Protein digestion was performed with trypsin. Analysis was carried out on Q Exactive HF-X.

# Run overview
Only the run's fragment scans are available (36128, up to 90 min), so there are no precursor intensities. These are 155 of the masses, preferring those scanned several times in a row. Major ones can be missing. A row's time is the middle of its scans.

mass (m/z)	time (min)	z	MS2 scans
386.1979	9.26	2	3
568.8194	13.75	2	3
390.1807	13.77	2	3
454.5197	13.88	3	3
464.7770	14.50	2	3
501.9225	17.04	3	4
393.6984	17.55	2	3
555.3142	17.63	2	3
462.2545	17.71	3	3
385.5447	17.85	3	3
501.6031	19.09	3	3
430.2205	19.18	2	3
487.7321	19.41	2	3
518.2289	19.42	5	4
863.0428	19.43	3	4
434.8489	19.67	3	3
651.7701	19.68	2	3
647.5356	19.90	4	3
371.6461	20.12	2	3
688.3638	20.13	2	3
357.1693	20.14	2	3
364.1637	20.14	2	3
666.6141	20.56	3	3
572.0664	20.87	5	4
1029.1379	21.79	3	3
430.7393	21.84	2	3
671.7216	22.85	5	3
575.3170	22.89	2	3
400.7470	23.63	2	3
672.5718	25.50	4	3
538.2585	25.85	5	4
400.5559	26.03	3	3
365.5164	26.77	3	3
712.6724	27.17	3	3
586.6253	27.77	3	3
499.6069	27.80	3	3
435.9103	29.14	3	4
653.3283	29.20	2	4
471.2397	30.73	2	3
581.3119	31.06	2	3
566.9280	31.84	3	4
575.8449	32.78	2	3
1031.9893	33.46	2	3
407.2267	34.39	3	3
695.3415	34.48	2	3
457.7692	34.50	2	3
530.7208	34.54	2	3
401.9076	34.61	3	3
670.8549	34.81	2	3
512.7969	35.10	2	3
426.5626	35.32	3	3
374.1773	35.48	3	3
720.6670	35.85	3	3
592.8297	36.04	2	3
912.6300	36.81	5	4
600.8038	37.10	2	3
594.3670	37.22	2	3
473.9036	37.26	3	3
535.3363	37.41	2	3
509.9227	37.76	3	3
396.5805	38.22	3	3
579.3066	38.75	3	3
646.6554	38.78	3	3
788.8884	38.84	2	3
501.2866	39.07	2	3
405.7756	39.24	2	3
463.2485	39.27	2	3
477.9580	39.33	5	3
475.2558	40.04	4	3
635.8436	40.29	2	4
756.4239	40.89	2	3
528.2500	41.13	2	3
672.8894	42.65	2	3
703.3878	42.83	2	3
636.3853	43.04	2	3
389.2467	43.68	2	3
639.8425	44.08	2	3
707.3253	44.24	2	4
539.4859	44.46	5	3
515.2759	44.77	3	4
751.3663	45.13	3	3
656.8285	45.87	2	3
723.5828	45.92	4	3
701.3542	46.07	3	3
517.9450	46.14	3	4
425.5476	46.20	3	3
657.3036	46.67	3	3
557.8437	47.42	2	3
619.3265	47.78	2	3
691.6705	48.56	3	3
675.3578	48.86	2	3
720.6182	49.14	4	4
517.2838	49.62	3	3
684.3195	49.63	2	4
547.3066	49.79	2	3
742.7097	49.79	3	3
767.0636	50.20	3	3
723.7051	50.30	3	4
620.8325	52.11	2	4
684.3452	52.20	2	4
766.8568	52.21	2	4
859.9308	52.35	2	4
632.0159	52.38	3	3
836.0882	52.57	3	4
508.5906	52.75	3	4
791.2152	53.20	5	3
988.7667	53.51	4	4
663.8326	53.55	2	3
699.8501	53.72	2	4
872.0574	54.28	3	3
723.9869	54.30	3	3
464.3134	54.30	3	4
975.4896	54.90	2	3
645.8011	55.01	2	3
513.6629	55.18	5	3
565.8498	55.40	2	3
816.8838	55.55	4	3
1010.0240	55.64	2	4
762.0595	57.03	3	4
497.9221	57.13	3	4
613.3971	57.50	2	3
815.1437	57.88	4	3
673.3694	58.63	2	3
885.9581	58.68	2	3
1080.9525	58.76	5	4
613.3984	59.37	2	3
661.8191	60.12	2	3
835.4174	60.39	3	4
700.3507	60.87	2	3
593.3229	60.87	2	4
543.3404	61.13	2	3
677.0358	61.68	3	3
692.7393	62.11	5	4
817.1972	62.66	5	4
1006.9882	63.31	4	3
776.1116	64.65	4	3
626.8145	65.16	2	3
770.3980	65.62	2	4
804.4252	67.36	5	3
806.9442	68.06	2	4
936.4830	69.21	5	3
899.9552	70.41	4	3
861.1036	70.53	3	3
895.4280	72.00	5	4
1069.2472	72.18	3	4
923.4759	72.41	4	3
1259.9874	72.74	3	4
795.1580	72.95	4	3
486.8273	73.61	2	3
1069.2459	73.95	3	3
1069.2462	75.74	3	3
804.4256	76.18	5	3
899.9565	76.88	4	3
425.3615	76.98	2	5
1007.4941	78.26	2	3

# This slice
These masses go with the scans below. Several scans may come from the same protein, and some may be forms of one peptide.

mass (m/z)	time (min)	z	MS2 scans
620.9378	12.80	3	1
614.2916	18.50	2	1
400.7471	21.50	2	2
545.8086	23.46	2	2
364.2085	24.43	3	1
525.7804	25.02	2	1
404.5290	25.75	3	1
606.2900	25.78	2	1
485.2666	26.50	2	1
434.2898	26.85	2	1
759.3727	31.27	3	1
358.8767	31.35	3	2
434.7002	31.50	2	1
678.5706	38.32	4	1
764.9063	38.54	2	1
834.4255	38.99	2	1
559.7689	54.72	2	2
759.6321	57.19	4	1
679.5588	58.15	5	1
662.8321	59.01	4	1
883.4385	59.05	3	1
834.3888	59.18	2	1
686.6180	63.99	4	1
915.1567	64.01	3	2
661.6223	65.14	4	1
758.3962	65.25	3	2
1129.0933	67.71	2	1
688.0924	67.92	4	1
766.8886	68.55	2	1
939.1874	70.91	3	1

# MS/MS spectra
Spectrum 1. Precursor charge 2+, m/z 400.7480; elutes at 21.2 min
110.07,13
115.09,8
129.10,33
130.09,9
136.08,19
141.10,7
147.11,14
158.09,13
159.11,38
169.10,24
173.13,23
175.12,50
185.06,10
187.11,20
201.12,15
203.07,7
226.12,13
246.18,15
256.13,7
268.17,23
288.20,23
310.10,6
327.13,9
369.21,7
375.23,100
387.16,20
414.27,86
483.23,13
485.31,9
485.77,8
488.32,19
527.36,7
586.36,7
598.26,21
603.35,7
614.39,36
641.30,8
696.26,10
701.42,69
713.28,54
Fragment annotation:
129.10 y1-H2O
130.09 y1-NH3
147.11 y1
159.11 a2
169.10 b2-H2O
187.11 b2
246.18 y2
256.13 b3-H2O
268.17 internal PAV
369.21 b4-H2O
414.27 y4
527.36 y5
614.39 y6
701.42 y7
Peptide: VSSLPAVK
Confidence: confident, 99%
Looks chimeric with: DDRPNDLSLR, charge 3, m/z 400.87; its peaks: y1 175.12, y2 288.20, y3 375.23, b3 387.16, y4 488.32, b5 598.26, y5 603.35, b6 713.28

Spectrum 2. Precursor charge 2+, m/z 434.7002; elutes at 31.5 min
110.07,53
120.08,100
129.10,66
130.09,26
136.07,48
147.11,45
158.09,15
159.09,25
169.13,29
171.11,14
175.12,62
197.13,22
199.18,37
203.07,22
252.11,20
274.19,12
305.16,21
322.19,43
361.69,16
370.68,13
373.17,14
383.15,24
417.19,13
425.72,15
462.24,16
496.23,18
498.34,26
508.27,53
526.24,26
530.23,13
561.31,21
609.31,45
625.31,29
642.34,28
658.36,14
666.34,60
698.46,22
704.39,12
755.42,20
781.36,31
Fragment annotation:
120.08 imm F
158.09 y1-NH3
159.09 imm W
175.12 y1
203.07 b2
305.16 y4^2
322.19 y2
508.27 y3
609.31 y4
666.34 y5
781.36 y6
Peptide: SDGTWFR
Confidence: confident, 99%

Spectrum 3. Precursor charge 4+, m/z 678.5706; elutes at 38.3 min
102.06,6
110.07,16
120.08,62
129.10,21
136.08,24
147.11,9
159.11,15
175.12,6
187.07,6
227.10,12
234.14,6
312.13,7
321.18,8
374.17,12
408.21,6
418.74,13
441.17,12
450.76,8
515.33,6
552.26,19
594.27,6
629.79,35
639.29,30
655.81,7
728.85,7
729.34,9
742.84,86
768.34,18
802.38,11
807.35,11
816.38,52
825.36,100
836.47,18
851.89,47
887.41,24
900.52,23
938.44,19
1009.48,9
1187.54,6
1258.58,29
Fragment annotation:
102.06 imm E
110.07 imm H
120.08 imm F
129.10 y1-H2O
147.11 y1
187.07 internal GE
227.10 internal PE
234.14 y2
312.13 b3
321.18 y3
374.17 internal PEF
408.21 y4
441.17 b4
552.26 y6
594.27 b11^2
629.79 b12^2
639.29 y7
742.84 b14^2
768.34 y8
807.35 y9-H2O
816.38 b15^2
825.36 y9
851.89 b16^2
887.41 b17^2
938.44 y10
1009.48 y11
1187.54 b11
1258.58 b12
Peptide: SSHEFDGRTGLAPEFAALGESGSSSSK
Confidence: confident, 99%

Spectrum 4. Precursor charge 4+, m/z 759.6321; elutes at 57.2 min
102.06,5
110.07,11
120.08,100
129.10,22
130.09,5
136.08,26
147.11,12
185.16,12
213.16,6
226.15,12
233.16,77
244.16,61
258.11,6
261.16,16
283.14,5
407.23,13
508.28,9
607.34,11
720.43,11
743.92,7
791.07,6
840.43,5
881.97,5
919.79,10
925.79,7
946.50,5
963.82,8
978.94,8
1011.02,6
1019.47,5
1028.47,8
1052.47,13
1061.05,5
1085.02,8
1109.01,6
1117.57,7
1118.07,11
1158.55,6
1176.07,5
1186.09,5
Fragment annotation:
102.06 imm E
110.07 imm H
120.08 imm F
129.10 y1-H2O
130.09 y1-NH3
136.08 imm Y
147.11 y1
185.16 internal LV-CO
213.16 internal LV
226.15 y2-H2O
233.16 a2
244.16 y2
258.11 internal EQ
261.16 b2
407.23 y3
508.28 y4
607.34 y5
720.43 y6
743.92 y13^2
791.07 y20^3
881.97 y15^2
925.79 y23^3
946.50 y16^2
1011.02 y17^2
1052.47 b17^2
1109.01 b18^2
1117.57 y19^2
1118.07 y19^2 M+1
1158.55 b19^2
1186.09 y20^2
Peptide: FIEQFHNVEEFEARPDDLVIVTYPK
Confidence: confident, 99%

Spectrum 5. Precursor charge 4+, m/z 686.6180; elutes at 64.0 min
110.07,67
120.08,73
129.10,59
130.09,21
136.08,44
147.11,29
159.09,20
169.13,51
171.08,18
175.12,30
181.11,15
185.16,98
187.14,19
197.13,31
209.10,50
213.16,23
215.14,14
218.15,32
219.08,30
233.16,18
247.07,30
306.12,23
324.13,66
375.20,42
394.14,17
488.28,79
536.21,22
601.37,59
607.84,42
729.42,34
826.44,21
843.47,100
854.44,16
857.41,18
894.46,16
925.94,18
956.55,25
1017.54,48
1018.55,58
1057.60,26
Fragment annotation:
110.07 imm H
120.08 imm F
136.08 imm Y
159.09 imm W
175.12 y1
181.11 a2
187.14 internal LT-CO
197.13 internal LT-H2O
209.10 b2
215.14 internal LT
306.12 b3-H2O
324.13 b3
375.20 y3
488.28 y4
536.21 b5
601.37 y5
729.42 y6
826.44 y7-NH3
843.47 y7
894.46 b15^2
956.55 y8
1057.60 y9
Peptide: HADPDFTKKLWAYLTINQLLAER
Confidence: confident, 99%

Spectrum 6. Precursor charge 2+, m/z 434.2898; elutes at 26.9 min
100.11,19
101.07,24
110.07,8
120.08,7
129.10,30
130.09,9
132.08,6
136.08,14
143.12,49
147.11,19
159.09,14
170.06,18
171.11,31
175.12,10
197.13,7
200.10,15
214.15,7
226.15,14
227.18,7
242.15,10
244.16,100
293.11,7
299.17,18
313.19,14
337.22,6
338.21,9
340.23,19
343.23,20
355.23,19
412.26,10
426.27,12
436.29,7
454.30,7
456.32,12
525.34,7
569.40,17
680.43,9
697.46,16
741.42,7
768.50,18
Fragment annotation:
101.07 imm Q
129.10 y1-H2O
130.09 y1-NH3
143.12 a2
147.11 y1
171.11 b2
197.13 internal VP
200.10 internal AQ
214.15 internal QI-CO
226.15 y2-H2O
227.18 internal II
242.15 internal QI
244.16 y2
299.17 b3
313.19 internal AQI
343.23 y3
355.23 internal QII
412.26 b4
426.27 internal AQII
454.30 internal QIIV
456.32 y4
525.34 b5
569.40 y5
680.43 y6-NH3
697.46 y6
768.50 y7
Peptide: VAQIIVPK
Confidence: fairly confident, 90%

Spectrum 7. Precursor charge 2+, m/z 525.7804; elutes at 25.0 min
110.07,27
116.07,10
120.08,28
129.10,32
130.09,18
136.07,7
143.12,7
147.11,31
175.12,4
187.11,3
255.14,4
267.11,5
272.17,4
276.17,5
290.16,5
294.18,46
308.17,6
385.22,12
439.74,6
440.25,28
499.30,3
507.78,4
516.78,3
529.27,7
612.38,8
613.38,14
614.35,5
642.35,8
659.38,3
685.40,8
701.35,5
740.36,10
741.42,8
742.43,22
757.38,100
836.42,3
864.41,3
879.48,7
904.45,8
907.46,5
Fragment annotation:
120.08 imm F
129.10 y1-H2O
130.09 y1-NH3
147.11 y1
276.17 y2-H2O
294.18 y2
385.22 b3
516.78 p-H2O^2
529.27 b5
642.35 b6
740.36 b7-NH3
757.38 b7
904.45 b8
Peptide: RLDGSLDFK
Confidence: confident, 99%
Looks chimeric with: GIHELNLPR, charge 2, m/z 524.80; its peaks: y1 175.12, y2 272.17, b3 308.17, y4 499.30, y5 612.38, y6 741.42

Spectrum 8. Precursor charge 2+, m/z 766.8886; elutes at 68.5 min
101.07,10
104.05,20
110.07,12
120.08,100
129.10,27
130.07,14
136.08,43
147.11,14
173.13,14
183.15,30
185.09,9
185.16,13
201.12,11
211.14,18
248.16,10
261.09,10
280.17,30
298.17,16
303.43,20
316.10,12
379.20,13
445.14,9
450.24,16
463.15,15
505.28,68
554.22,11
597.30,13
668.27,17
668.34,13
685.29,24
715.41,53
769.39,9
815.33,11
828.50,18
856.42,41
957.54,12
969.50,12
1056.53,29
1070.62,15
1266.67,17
Fragment annotation:
104.05 imm M
120.08 imm F
129.10 y1-H2O
147.11 y1
316.10 b3-H2O
445.14 b4-H2O
463.15 b4
505.28 y5
715.41 y7
828.50 y8
957.54 y9
1070.62 y10
Peptide: N(deam)SMEIEIPLPFGGK
Confidence: fairly confident, 85%

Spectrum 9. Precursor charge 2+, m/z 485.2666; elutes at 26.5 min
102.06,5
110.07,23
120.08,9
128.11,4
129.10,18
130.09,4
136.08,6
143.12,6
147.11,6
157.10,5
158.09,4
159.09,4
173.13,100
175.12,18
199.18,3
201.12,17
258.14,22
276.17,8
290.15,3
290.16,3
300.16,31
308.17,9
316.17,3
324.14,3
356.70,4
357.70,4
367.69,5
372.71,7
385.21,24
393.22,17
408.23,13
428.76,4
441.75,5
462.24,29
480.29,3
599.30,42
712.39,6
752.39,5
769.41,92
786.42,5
Fragment annotation:
110.07 imm H
158.09 y1-NH3
159.09 imm W
173.13 a2
175.12 y1
201.12 b2
258.14 b3
276.17 y2
300.16 y4^2
308.17 internal GLH
324.14 internal HW
356.70 y5^2
385.21 y6^2
441.75 y7^2
462.24 y3
599.30 y4
712.39 y5
752.39 y6-NH3
769.41 y6
Peptide: SIGLHWTR
Confidence: confident, 99%

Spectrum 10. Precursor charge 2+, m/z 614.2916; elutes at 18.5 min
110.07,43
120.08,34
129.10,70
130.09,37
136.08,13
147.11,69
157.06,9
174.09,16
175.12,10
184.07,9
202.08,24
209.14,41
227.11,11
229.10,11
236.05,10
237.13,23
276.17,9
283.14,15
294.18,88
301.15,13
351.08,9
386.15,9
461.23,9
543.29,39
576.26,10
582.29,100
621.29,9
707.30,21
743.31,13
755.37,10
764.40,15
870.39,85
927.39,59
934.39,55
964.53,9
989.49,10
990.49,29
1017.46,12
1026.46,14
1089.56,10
Fragment annotation:
120.08 imm F
129.10 y1-H2O
130.09 y1-NH3
147.11 y1
227.11 b2-NH3
276.17 y2-H2O
294.18 y2
543.29 b5
582.29 p-CH4SO^2
621.29 y5-CH4SO
755.37 b7-CH4SO
870.39 b8-CH4SO
934.39 b8
1017.46 b9-CH4SO
Peptide: SRALDM(ox)EDFK
Confidence: fairly confident, 90%

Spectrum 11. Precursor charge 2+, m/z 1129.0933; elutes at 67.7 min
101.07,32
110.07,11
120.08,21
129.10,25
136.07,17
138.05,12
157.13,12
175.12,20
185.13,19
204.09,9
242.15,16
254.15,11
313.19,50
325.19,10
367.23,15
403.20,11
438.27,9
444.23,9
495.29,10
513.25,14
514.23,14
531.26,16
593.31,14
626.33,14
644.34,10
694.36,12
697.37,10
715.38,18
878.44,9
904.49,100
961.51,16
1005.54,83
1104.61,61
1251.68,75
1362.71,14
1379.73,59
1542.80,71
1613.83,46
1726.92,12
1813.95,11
Fragment annotation:
101.07 imm Q
120.08 imm F
136.07 imm Y
157.13 a2
175.12 y1
185.13 b2
242.15 internal LQ
313.19 b3
403.20 internal MSLA
444.23 b4
513.25 b5-H2O
514.23 b5-NH3
531.26 b5
593.31 y5
644.34 b6
694.36 y6
697.37 b7-H2O
715.38 b7
878.44 b8
904.49 y8
1005.54 y9
1104.61 y10
1251.68 y11
1362.71 y12-NH3
1379.73 y12
1542.80 y13
1613.83 y14
1726.92 y15
1813.95 y16
Peptide: ALQMSLAYQFVTPLTSMTVR
Confidence: confident, 99%

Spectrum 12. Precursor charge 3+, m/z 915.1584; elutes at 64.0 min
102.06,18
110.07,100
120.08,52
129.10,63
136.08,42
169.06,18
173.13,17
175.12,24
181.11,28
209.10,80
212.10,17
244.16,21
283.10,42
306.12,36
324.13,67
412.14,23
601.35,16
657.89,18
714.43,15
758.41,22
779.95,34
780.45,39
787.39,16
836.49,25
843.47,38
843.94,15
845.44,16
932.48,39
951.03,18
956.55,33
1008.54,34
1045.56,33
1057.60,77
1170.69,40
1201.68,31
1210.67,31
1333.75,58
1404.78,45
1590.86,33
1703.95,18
Same neutral mass as scan 5, in a different charge state and at about the same time. The peaks in common include that scan's b2, b3, y1, y7, y8 and y9.
Fragment annotation:
102.06 imm E
110.07 imm H
120.08 imm F
136.08 imm Y
175.12 y1
181.11 a2
209.10 b2
306.12 b3-H2O
324.13 b3
787.39 b13^2
843.47 y7
843.94 b14^2
956.55 y8
1057.60 y9
1170.69 y10
1210.67 y20^2
1333.75 y11
1404.78 y12
1590.86 y13
1703.95 y14
Peptide: HADPDFTKKLWAYLTINQLLAER
Confidence: confident, 99%

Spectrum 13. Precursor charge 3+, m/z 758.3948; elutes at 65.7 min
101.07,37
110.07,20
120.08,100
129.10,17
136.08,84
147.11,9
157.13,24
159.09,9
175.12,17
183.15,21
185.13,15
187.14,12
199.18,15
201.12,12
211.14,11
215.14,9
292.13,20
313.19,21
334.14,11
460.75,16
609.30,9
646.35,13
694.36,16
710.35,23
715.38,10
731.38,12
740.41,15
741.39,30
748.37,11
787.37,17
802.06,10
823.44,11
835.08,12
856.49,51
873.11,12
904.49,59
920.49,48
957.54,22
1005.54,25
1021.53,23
Against scan 11, the neutral mass is about 15.99 Da heavier. Recurring here: that scan's b2, b3, b7 and y1. Moved by the same mass: scan 11's y5 to 609.30, y6 to 710.35, y8 to 920.49, y9 to 1021.53.
Fragment annotation:
101.07 imm Q
120.08 imm F
136.08 imm Y
157.13 a2
175.12 y1
183.15 internal PL-CO
185.13 b2
187.14 internal LT-CO
201.12 internal SL
211.14 internal PL
215.14 internal LT
292.13 internal YQ
313.19 b3
460.75 y8^2
609.30 y5
646.35 y6-CH4SO
710.35 y6
715.38 b7
823.44 y7
856.49 y8-CH4SO
920.49 y8
957.54 y9-CH4SO
1021.53 y9
Peptide: ALQMSLAYQFVTPLTSM(ox)TVR
Confidence: fairly confident, 90%

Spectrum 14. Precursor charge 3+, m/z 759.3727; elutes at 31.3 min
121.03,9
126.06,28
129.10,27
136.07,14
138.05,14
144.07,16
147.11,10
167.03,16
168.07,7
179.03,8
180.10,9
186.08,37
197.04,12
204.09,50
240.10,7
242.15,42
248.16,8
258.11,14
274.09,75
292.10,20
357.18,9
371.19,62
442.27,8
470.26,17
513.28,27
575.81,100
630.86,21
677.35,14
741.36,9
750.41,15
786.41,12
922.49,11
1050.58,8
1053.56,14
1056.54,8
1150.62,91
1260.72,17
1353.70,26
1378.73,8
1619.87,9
Fragment annotation:
138.05 oxonium HexNAc fragment
144.07 oxonium HexNAc fragment
168.07 oxonium HexNAc-2H2O
186.08 oxonium HexNAc-H2O
204.09 oxonium HexNAc
240.10 internal QE-H2O
242.15 b2
258.11 internal QE
274.09 oxonium NeuAc-H2O
292.10 oxonium NeuAc
357.18 internal QEV
371.19 b3
442.27 a4
470.26 b4
513.28 y5
575.81 y12^2
786.41 y8
1053.56 y11
1150.62 y12
1378.73 y14
1619.87 Y0
Peptide: IQEVPPAVTTAPPGSR, carrying O-linked sugar of composition HexNAc1Hex1NeuAc1 (+656.228 Da) at an undetermined site
Confidence: fairly confident, 90%

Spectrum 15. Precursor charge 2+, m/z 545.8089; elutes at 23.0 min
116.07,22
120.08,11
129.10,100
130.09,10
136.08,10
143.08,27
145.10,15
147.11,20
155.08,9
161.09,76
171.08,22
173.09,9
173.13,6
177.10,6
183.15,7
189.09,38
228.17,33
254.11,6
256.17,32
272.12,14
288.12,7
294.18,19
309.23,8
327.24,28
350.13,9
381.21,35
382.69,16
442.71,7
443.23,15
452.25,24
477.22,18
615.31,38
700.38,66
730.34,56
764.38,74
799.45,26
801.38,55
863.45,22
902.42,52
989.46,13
Fragment annotation:
228.17 b2
309.23 b3-H2O
327.24 b3
382.69 y6^2
700.38 y6-CH4SO
764.38 y6
799.45 y7-CH4SO
863.45 y7
Peptide: VKVPM(ox)MTLR
Confidence: tentative, 45%
Close rivals: VKVPMM(ox)TLR [tentative, 45%]
These differ only in where the modification sits.
Looks chimeric with: TSTADYASFK, charge 2, m/z 545.75; its peaks: y1 147.11, b2 189.09, y2 294.18, y3 381.21, y4 452.25, y5 615.31, y6 730.34, y7 801.38, y8 902.42, y9 989.46

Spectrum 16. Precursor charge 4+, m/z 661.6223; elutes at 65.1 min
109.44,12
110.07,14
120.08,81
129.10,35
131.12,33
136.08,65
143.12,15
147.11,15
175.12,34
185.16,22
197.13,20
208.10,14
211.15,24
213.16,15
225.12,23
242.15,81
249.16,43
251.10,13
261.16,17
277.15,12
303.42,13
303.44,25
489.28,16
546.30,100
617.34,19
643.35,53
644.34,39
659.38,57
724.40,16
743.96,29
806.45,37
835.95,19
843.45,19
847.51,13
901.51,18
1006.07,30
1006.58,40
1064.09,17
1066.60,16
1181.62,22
Fragment annotation:
110.07 imm H
120.08 imm F
136.08 imm Y
175.12 y1
211.15 internal PI
225.12 b2-NH3
242.15 b2
249.16 internal LY-CO
261.16 internal FL
277.15 internal LY
489.28 y4
546.30 y5
659.38 y6
806.45 y7
835.95 y14-NH3^2
843.45 b7
1006.07 y17^2
1006.58 y17^2 M+1
1066.60 y9
1181.62 y10
Peptide: IQLYDPILQIHKDFLFLGTNVR
Confidence: fairly confident, 90%

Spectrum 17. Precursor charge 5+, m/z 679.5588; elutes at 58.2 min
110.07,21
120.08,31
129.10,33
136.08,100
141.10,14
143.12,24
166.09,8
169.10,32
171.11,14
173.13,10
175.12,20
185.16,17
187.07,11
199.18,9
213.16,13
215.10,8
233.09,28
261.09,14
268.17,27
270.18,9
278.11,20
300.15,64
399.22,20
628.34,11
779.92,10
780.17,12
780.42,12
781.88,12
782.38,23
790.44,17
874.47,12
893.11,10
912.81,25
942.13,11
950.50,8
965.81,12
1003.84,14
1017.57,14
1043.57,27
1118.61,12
Fragment annotation:
110.07 imm H
120.08 imm F
136.08 imm Y
141.10 internal PA-CO
143.12 internal AV-CO
169.10 internal PA
171.11 internal AV
175.12 y1
185.16 internal VI-CO
213.16 internal VI
261.09 b2-NH3
268.17 internal PAV
278.11 b2
399.22 internal AVID
628.34 y11^2
790.44 y7
874.47 y22^3
912.81 y23^3
950.50 y24^3
1017.57 y9
1043.57 y18^2
1118.61 y10
Peptide: YNPAVIDFEMKPIHEILQHTNLGSLETKR
Confidence: fairly confident, 90%

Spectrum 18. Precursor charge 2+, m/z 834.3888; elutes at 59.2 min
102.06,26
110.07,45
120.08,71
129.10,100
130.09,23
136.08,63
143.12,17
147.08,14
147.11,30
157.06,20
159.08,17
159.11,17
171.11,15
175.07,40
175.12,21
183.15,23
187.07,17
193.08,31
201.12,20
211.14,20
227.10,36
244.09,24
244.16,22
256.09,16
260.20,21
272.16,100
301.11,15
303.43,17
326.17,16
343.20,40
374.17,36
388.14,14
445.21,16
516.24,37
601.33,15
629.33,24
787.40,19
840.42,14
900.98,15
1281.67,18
Fragment annotation:
102.06 imm E
120.08 imm F
159.08 b2
175.07 y2-H2O
193.08 y2
244.16 a3
272.16 b3
343.20 b4
374.17 internal PEF
445.21 internal APEF
516.24 internal PEFAA
629.33 internal PEFAAL
787.40 b8
840.42 b9-H2O
Peptide: TGLAPEFAALGESGSSSS
Confidence: fairly confident, 85%

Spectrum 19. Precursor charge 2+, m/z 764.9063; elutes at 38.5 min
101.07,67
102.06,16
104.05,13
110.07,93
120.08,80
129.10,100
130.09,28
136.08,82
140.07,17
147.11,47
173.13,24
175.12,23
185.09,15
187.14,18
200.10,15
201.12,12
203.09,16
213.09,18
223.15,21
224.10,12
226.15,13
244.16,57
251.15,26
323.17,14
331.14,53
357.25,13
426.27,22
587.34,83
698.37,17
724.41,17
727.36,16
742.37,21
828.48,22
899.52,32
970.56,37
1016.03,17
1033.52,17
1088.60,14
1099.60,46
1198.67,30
Fragment annotation:
101.07 imm Q
102.06 imm E
104.05 imm M
129.10 y1-H2O
130.09 y1-NH3
147.11 y1
203.09 b2
331.14 b3
587.34 y5
698.37 y6-NH3
828.48 y7
899.52 y8
970.56 y9
1099.60 y10
1198.67 y11
Peptide: MAQVEAALQPETLK
Confidence: confident, 99%

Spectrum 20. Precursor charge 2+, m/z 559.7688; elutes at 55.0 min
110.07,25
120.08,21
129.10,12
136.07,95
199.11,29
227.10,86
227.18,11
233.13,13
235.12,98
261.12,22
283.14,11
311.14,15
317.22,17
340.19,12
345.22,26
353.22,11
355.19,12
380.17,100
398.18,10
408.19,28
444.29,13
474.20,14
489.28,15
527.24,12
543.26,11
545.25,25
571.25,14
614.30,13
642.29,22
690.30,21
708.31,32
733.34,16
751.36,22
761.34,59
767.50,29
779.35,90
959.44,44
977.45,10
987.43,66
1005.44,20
Fragment annotation: nothing assigned
Peptide: unassigned

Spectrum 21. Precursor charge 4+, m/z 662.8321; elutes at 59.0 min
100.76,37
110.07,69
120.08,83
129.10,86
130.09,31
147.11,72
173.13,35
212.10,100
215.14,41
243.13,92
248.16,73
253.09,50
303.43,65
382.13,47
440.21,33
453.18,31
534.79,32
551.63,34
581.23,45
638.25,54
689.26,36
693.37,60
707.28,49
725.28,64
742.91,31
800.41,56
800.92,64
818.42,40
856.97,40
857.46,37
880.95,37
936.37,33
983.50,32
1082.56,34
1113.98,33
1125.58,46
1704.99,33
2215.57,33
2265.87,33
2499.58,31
Fragment annotation:
110.07 imm H
120.08 imm F
129.10 y1-H2O
130.09 y1-NH3
147.11 y1
212.10 internal PN
215.14 internal IT
248.16 y2
253.09 b2
382.13 b3
440.21 internal PNID
453.18 b4
534.79 y9^2
581.23 b5
638.25 b6
693.37 y12^2
707.28 b7-H2O
725.28 b7
742.91 y13^2
800.41 y14^2
800.92 y14^2 M+1
818.42 y7
856.97 y15^2
936.37 b9
1125.58 y10
Peptide: DHEAQGSPNIDVFLGHINVEDITK
Confidence: confident, 99%

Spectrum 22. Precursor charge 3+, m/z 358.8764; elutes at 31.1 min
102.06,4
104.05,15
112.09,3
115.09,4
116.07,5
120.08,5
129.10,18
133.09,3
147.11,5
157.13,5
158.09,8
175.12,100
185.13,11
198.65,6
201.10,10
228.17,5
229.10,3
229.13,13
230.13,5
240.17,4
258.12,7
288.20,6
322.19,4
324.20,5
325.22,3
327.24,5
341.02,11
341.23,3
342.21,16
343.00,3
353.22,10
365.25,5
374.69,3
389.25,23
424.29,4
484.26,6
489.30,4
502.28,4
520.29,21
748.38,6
Fragment annotation:
104.05 imm M
112.09 imm R-NH3
158.09 y1-NH3
175.12 y1
201.10 internal PM-CO
228.17 b2
229.10 internal PM
288.20 y2
325.22 internal KVP
327.24 b3
374.69 y6^2
389.25 y3
424.29 b4
502.28 y4-H2O
520.29 y4
748.38 y6
Peptide: VKVPMMTLR
Confidence: confident, 99%

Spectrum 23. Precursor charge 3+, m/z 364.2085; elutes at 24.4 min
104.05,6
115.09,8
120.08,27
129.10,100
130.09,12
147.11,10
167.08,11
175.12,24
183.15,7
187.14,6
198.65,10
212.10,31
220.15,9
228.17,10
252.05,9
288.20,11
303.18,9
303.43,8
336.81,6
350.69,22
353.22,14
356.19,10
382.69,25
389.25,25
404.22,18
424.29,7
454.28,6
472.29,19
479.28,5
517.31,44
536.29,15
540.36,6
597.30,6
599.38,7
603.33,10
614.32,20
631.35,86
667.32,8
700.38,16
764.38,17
Compared with scan 22, this peptide measures about 16.00 Da heavier. Shared peaks include that scan's b2, b4, y1, y2 and y3. Shifted by that mass, divided by the ion's charge: that scan's y4 to 536.29, y6 to 764.38, y6^2 to 382.69.
Fragment annotation:
104.05 imm M
175.12 y1
228.17 b2
288.20 y2
350.69 y6-CH4SO^2
382.69 y6^2
389.25 y3
424.29 b4
472.29 y4-CH4SO
536.29 y4
603.33 y5-CH4SO
667.32 y5
700.38 y6-CH4SO
764.38 y6
Peptide: VKVPMM(ox)TLR
Confidence: confident, 98%

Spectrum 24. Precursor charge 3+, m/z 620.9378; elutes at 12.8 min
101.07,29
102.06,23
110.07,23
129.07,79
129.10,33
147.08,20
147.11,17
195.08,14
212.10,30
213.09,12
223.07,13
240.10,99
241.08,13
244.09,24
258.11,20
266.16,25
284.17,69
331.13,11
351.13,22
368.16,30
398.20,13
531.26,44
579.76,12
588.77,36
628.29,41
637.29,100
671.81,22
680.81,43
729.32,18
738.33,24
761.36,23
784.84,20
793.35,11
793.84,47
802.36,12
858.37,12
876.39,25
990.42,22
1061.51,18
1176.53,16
Fragment annotation:
101.07 imm Q
102.06 a1
110.07 imm H
129.10 y1-H2O
147.11 y1
213.09 internal PD
240.10 b2-H2O
241.08 b2-NH3
244.09 internal QD
258.11 b2
266.16 y2-H2O
284.17 y2
331.13 internal QDS
368.16 b3-H2O
398.20 internal PDGK
531.26 y9^2
579.76 y10-H2O^2
588.77 y10^2
628.29 y11-H2O^2
637.29 y11^2
671.81 y12-H2O^2
680.81 y12^2
729.32 y13-H2O^2
738.33 y13^2
761.36 y6
793.35 y14-H2O^2
793.84 y14-NH3^2
802.36 y14^2
858.37 y7-H2O
876.39 y7
1061.51 y9
1176.53 y10
Peptide: EQQDSPDGKDSFQDHK
Confidence: confident, 99%

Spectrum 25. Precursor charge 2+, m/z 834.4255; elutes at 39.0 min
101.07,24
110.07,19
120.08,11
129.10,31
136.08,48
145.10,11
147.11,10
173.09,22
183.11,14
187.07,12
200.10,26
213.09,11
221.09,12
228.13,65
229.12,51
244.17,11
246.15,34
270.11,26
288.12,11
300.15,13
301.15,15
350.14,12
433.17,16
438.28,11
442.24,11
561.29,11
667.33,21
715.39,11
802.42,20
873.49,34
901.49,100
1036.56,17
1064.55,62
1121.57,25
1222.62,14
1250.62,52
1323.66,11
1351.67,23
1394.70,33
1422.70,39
Fragment annotation:
101.07 imm Q
136.08 imm Y
145.10 internal TA-CO
173.09 internal TA
187.07 internal GE
200.10 internal AQ
221.09 internal YG
228.13 y2-H2O
229.12 y2-NH3
246.15 y2
270.11 internal GET-H2O
288.12 internal GET
300.15 y3-NH3
301.15 internal TAQ
350.14 internal YGE
438.28 b4
442.24 b8-H2O^2
561.29 b10^2
667.33 b12-H2O^2
715.39 b6
802.42 b7
873.49 a8
901.49 b8
1036.56 a9
1064.55 b9
1121.57 b10
1222.62 a11
1250.62 b11
1323.66 a12
1351.67 b12
1394.70 a13
1422.70 b13
Peptide: RPAINYSVYGETAQV
Confidence: confident, 99%

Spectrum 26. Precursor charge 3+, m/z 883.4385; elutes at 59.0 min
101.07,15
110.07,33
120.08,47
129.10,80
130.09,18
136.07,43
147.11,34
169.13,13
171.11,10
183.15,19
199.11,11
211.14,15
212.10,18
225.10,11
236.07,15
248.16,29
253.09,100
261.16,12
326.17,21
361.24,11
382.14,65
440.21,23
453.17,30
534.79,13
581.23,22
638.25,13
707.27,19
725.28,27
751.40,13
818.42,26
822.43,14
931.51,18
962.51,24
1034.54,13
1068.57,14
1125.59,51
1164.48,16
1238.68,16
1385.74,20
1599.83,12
The same neutral mass as scan 21, in a different charge state and at about the same time. The peaks in common include that scan's b5, b6, b7, y1, y2, y7, y9^2 and y10.
Fragment annotation:
101.07 imm Q
110.07 imm H
120.08 imm F
129.10 y1-H2O
130.09 y1-NH3
147.11 y1
171.11 internal LG
212.10 internal PN
225.10 a2
248.16 y2
253.09 b2
361.24 y3
382.14 b3
440.21 internal PNID
453.17 b4
534.79 y9^2
581.23 b5
638.25 b6
707.27 b7-H2O
725.28 b7
818.42 y7
931.51 y8
962.51 y17^2
1034.54 y19^2
1068.57 y9
1125.59 y10
1164.48 b11
1238.68 y11
1385.74 y12
1599.83 y14
Peptide: DHEAQGSPNIDVFLGHINVEDITK
Confidence: confident, 99%

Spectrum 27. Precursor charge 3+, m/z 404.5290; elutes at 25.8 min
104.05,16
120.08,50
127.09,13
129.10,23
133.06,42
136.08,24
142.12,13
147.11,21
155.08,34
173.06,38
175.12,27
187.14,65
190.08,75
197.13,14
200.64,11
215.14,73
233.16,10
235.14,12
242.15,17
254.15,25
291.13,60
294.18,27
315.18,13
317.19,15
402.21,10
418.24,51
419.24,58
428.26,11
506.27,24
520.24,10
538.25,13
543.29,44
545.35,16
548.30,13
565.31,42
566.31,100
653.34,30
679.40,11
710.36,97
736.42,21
Against scan 10, the neutral mass is about 16.00 Da lighter. Shared peaks include scan 10's b5, y1 and y2.
Fragment annotation:
104.05 imm M
120.08 imm F
129.10 y1-H2O
147.11 y1
294.18 y2
315.18 b3
428.26 b4
520.24 y4-H2O
538.25 y4
543.29 b5
Peptide: SRALDMEDFK
Confidence: confident, 99%
Looks chimeric with: AGLFTAAR, charge 2, m/z 403.73; its peaks: y1 175.12, b3 242.15, y3 317.19, y4 418.24, y5 565.31

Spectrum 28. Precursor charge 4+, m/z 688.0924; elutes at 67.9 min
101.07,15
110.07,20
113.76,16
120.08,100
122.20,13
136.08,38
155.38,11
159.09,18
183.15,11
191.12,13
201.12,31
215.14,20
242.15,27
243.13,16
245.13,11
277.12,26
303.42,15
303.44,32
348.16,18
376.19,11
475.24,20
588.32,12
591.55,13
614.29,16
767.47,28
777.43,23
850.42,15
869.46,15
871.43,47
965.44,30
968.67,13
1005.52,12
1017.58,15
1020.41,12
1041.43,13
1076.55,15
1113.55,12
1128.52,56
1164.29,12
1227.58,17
Fragment annotation:
101.07 imm Q
110.07 imm H
120.08 imm F
136.08 imm Y
215.14 a2
242.15 internal AVA
243.13 b2
277.12 internal FE
348.16 internal AFE
376.19 internal FEV
475.24 y3
588.32 y4
614.29 y9^2
777.43 b7
850.42 y6
965.44 y7
1005.52 b9
1076.55 b10
1128.52 y8
1227.58 y9
Peptide: LELVHQGPMAVAFEVYDDFLHYR
Confidence: fairly confident, 90%

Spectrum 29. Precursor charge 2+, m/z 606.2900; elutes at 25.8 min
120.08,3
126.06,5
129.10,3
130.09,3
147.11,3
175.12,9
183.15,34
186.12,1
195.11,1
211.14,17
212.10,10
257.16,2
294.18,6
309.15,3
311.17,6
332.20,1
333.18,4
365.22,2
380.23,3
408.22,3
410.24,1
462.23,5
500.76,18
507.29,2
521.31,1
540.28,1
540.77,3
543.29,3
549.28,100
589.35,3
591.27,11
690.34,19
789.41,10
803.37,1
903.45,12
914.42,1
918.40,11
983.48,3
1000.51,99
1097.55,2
The same neutral mass as scan 27, in a different charge state and at about the same time. The peaks in common include scan 27's b5, y1 and y2.
Fragment annotation:
120.08 imm F
129.10 y1-H2O
130.09 y1-NH3
147.11 y1
294.18 y2
543.29 b5
803.37 b7
918.40 b8
Peptide: SRALDMEDFK
Confidence: fairly confident, 90%
Looks chimeric with: LPPNVVEESAR, charge 2, m/z 605.82; its peaks: y1 175.12, b2 211.14, y3 333.18, y4 462.23, b5 521.31, y5 591.27, y6 690.34, y7 789.41, y8 903.45, y9 1000.51, y10 1097.55

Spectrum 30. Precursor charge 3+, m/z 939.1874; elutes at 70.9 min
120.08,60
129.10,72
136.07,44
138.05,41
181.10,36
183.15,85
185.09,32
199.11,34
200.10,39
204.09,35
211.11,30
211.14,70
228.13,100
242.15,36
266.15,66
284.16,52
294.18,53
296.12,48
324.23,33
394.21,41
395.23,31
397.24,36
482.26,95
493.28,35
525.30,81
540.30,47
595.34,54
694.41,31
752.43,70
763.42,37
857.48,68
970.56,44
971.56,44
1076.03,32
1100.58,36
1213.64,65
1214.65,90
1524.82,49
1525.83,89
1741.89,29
Fragment annotation:
120.08 imm F
129.10 y1-H2O
136.07 imm Y
181.10 internal PT-H2O
183.15 internal PI-CO
185.09 internal PS
199.11 internal PT
211.11 b2-NH3
211.14 internal PI
228.13 b2
242.15 internal LQ
266.15 internal PSV-H2O
284.16 internal PSV
294.18 y2
324.23 internal PIL
394.21 b4-H2O
395.23 y3
397.24 internal PSVL
482.26 y4
493.28 b5-H2O
525.30 internal PSVLQ
540.30 internal PILTD
595.34 y5
694.41 y6
752.43 b7
857.48 y7
970.56 y8
971.56 y8 M+1
1213.64 y10
1214.65 y10 M+1
1524.82 y13
1525.83 y13 M+1
Peptide: LNPSVLQPILTDPTLNELYVISTFK
Confidence: fairly confident, 90%

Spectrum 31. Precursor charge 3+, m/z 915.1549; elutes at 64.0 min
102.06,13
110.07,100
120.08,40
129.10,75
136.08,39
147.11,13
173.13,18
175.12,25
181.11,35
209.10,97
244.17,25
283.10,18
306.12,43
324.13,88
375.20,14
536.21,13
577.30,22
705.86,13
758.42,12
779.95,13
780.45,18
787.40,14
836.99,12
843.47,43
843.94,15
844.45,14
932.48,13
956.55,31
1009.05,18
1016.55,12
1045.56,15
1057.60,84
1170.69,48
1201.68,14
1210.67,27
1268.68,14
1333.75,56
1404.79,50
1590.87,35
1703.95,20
The same neutral mass as scan 5, in a different charge state and at about the same time. Shared peaks include scan 5's b2, b3, b5, y1, y3, y7, y8 and y9.
Fragment annotation:
102.06 imm E
110.07 imm H
120.08 imm F
136.08 imm Y
175.12 y1
181.11 a2
209.10 b2
306.12 b3-H2O
324.13 b3
375.20 y3
536.21 b5
577.30 b10^2
705.86 b12^2
787.40 b13^2
843.47 y7
843.94 b14^2
956.55 y8
1057.60 y9
1170.69 y10
1210.67 y20^2
1333.75 y11
1404.79 y12
1590.87 y13
1703.95 y14
Peptide: HADPDFTKKLWAYLTINQLLAER
Confidence: confident, 99%

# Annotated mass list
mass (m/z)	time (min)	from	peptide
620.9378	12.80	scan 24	EQQDSPDGKDSFQDHK
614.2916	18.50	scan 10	SRALDM(ox)EDFK
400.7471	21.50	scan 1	VSSLPAVK
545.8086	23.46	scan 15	VKVPM(ox)MTLR (site uncertain)
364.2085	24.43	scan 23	VKVPMM(ox)TLR
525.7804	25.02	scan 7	RLDGSLDFK
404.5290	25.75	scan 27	SRALDMEDFK
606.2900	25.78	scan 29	SRALDMEDFK
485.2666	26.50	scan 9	SIGLHWTR
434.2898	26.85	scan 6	VAQIIVPK
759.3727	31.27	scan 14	IQEVPPAVTTAPPGSR with O-linked sugar of composition HexNAc1Hex1NeuAc1 (+656.228 Da); the site is not settled
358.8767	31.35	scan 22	VKVPMMTLR
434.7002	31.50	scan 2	SDGTWFR
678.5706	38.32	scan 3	SSHEFDGRTGLAPEFAALGESGSSSSK
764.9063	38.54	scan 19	MAQVEAALQPETLK
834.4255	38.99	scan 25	RPAINYSVYGETAQV
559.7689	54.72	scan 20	unlabelled
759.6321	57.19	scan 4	FIEQFHNVEEFEARPDDLVIVTYPK
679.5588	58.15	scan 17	YNPAVIDFEMKPIHEILQHTNLGSLETKR
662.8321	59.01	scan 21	DHEAQGSPNIDVFLGHINVEDITK
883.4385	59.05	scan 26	DHEAQGSPNIDVFLGHINVEDITK
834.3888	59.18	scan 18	TGLAPEFAALGESGSSSS
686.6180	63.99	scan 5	HADPDFTKKLWAYLTINQLLAER
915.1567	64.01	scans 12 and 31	HADPDFTKKLWAYLTINQLLAER
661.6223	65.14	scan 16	IQLYDPILQIHKDFLFLGTNVR
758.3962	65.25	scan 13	ALQMSLAYQFVTPLTSM(ox)TVR
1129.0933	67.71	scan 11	ALQMSLAYQFVTPLTSMTVR
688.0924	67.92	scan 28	LELVHQGPMAVAFEVYDDFLHYR
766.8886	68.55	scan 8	N(deam)SMEIEIPLPFGGK
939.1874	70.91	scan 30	LNPSVLQPILTDPTLNELYVISTFK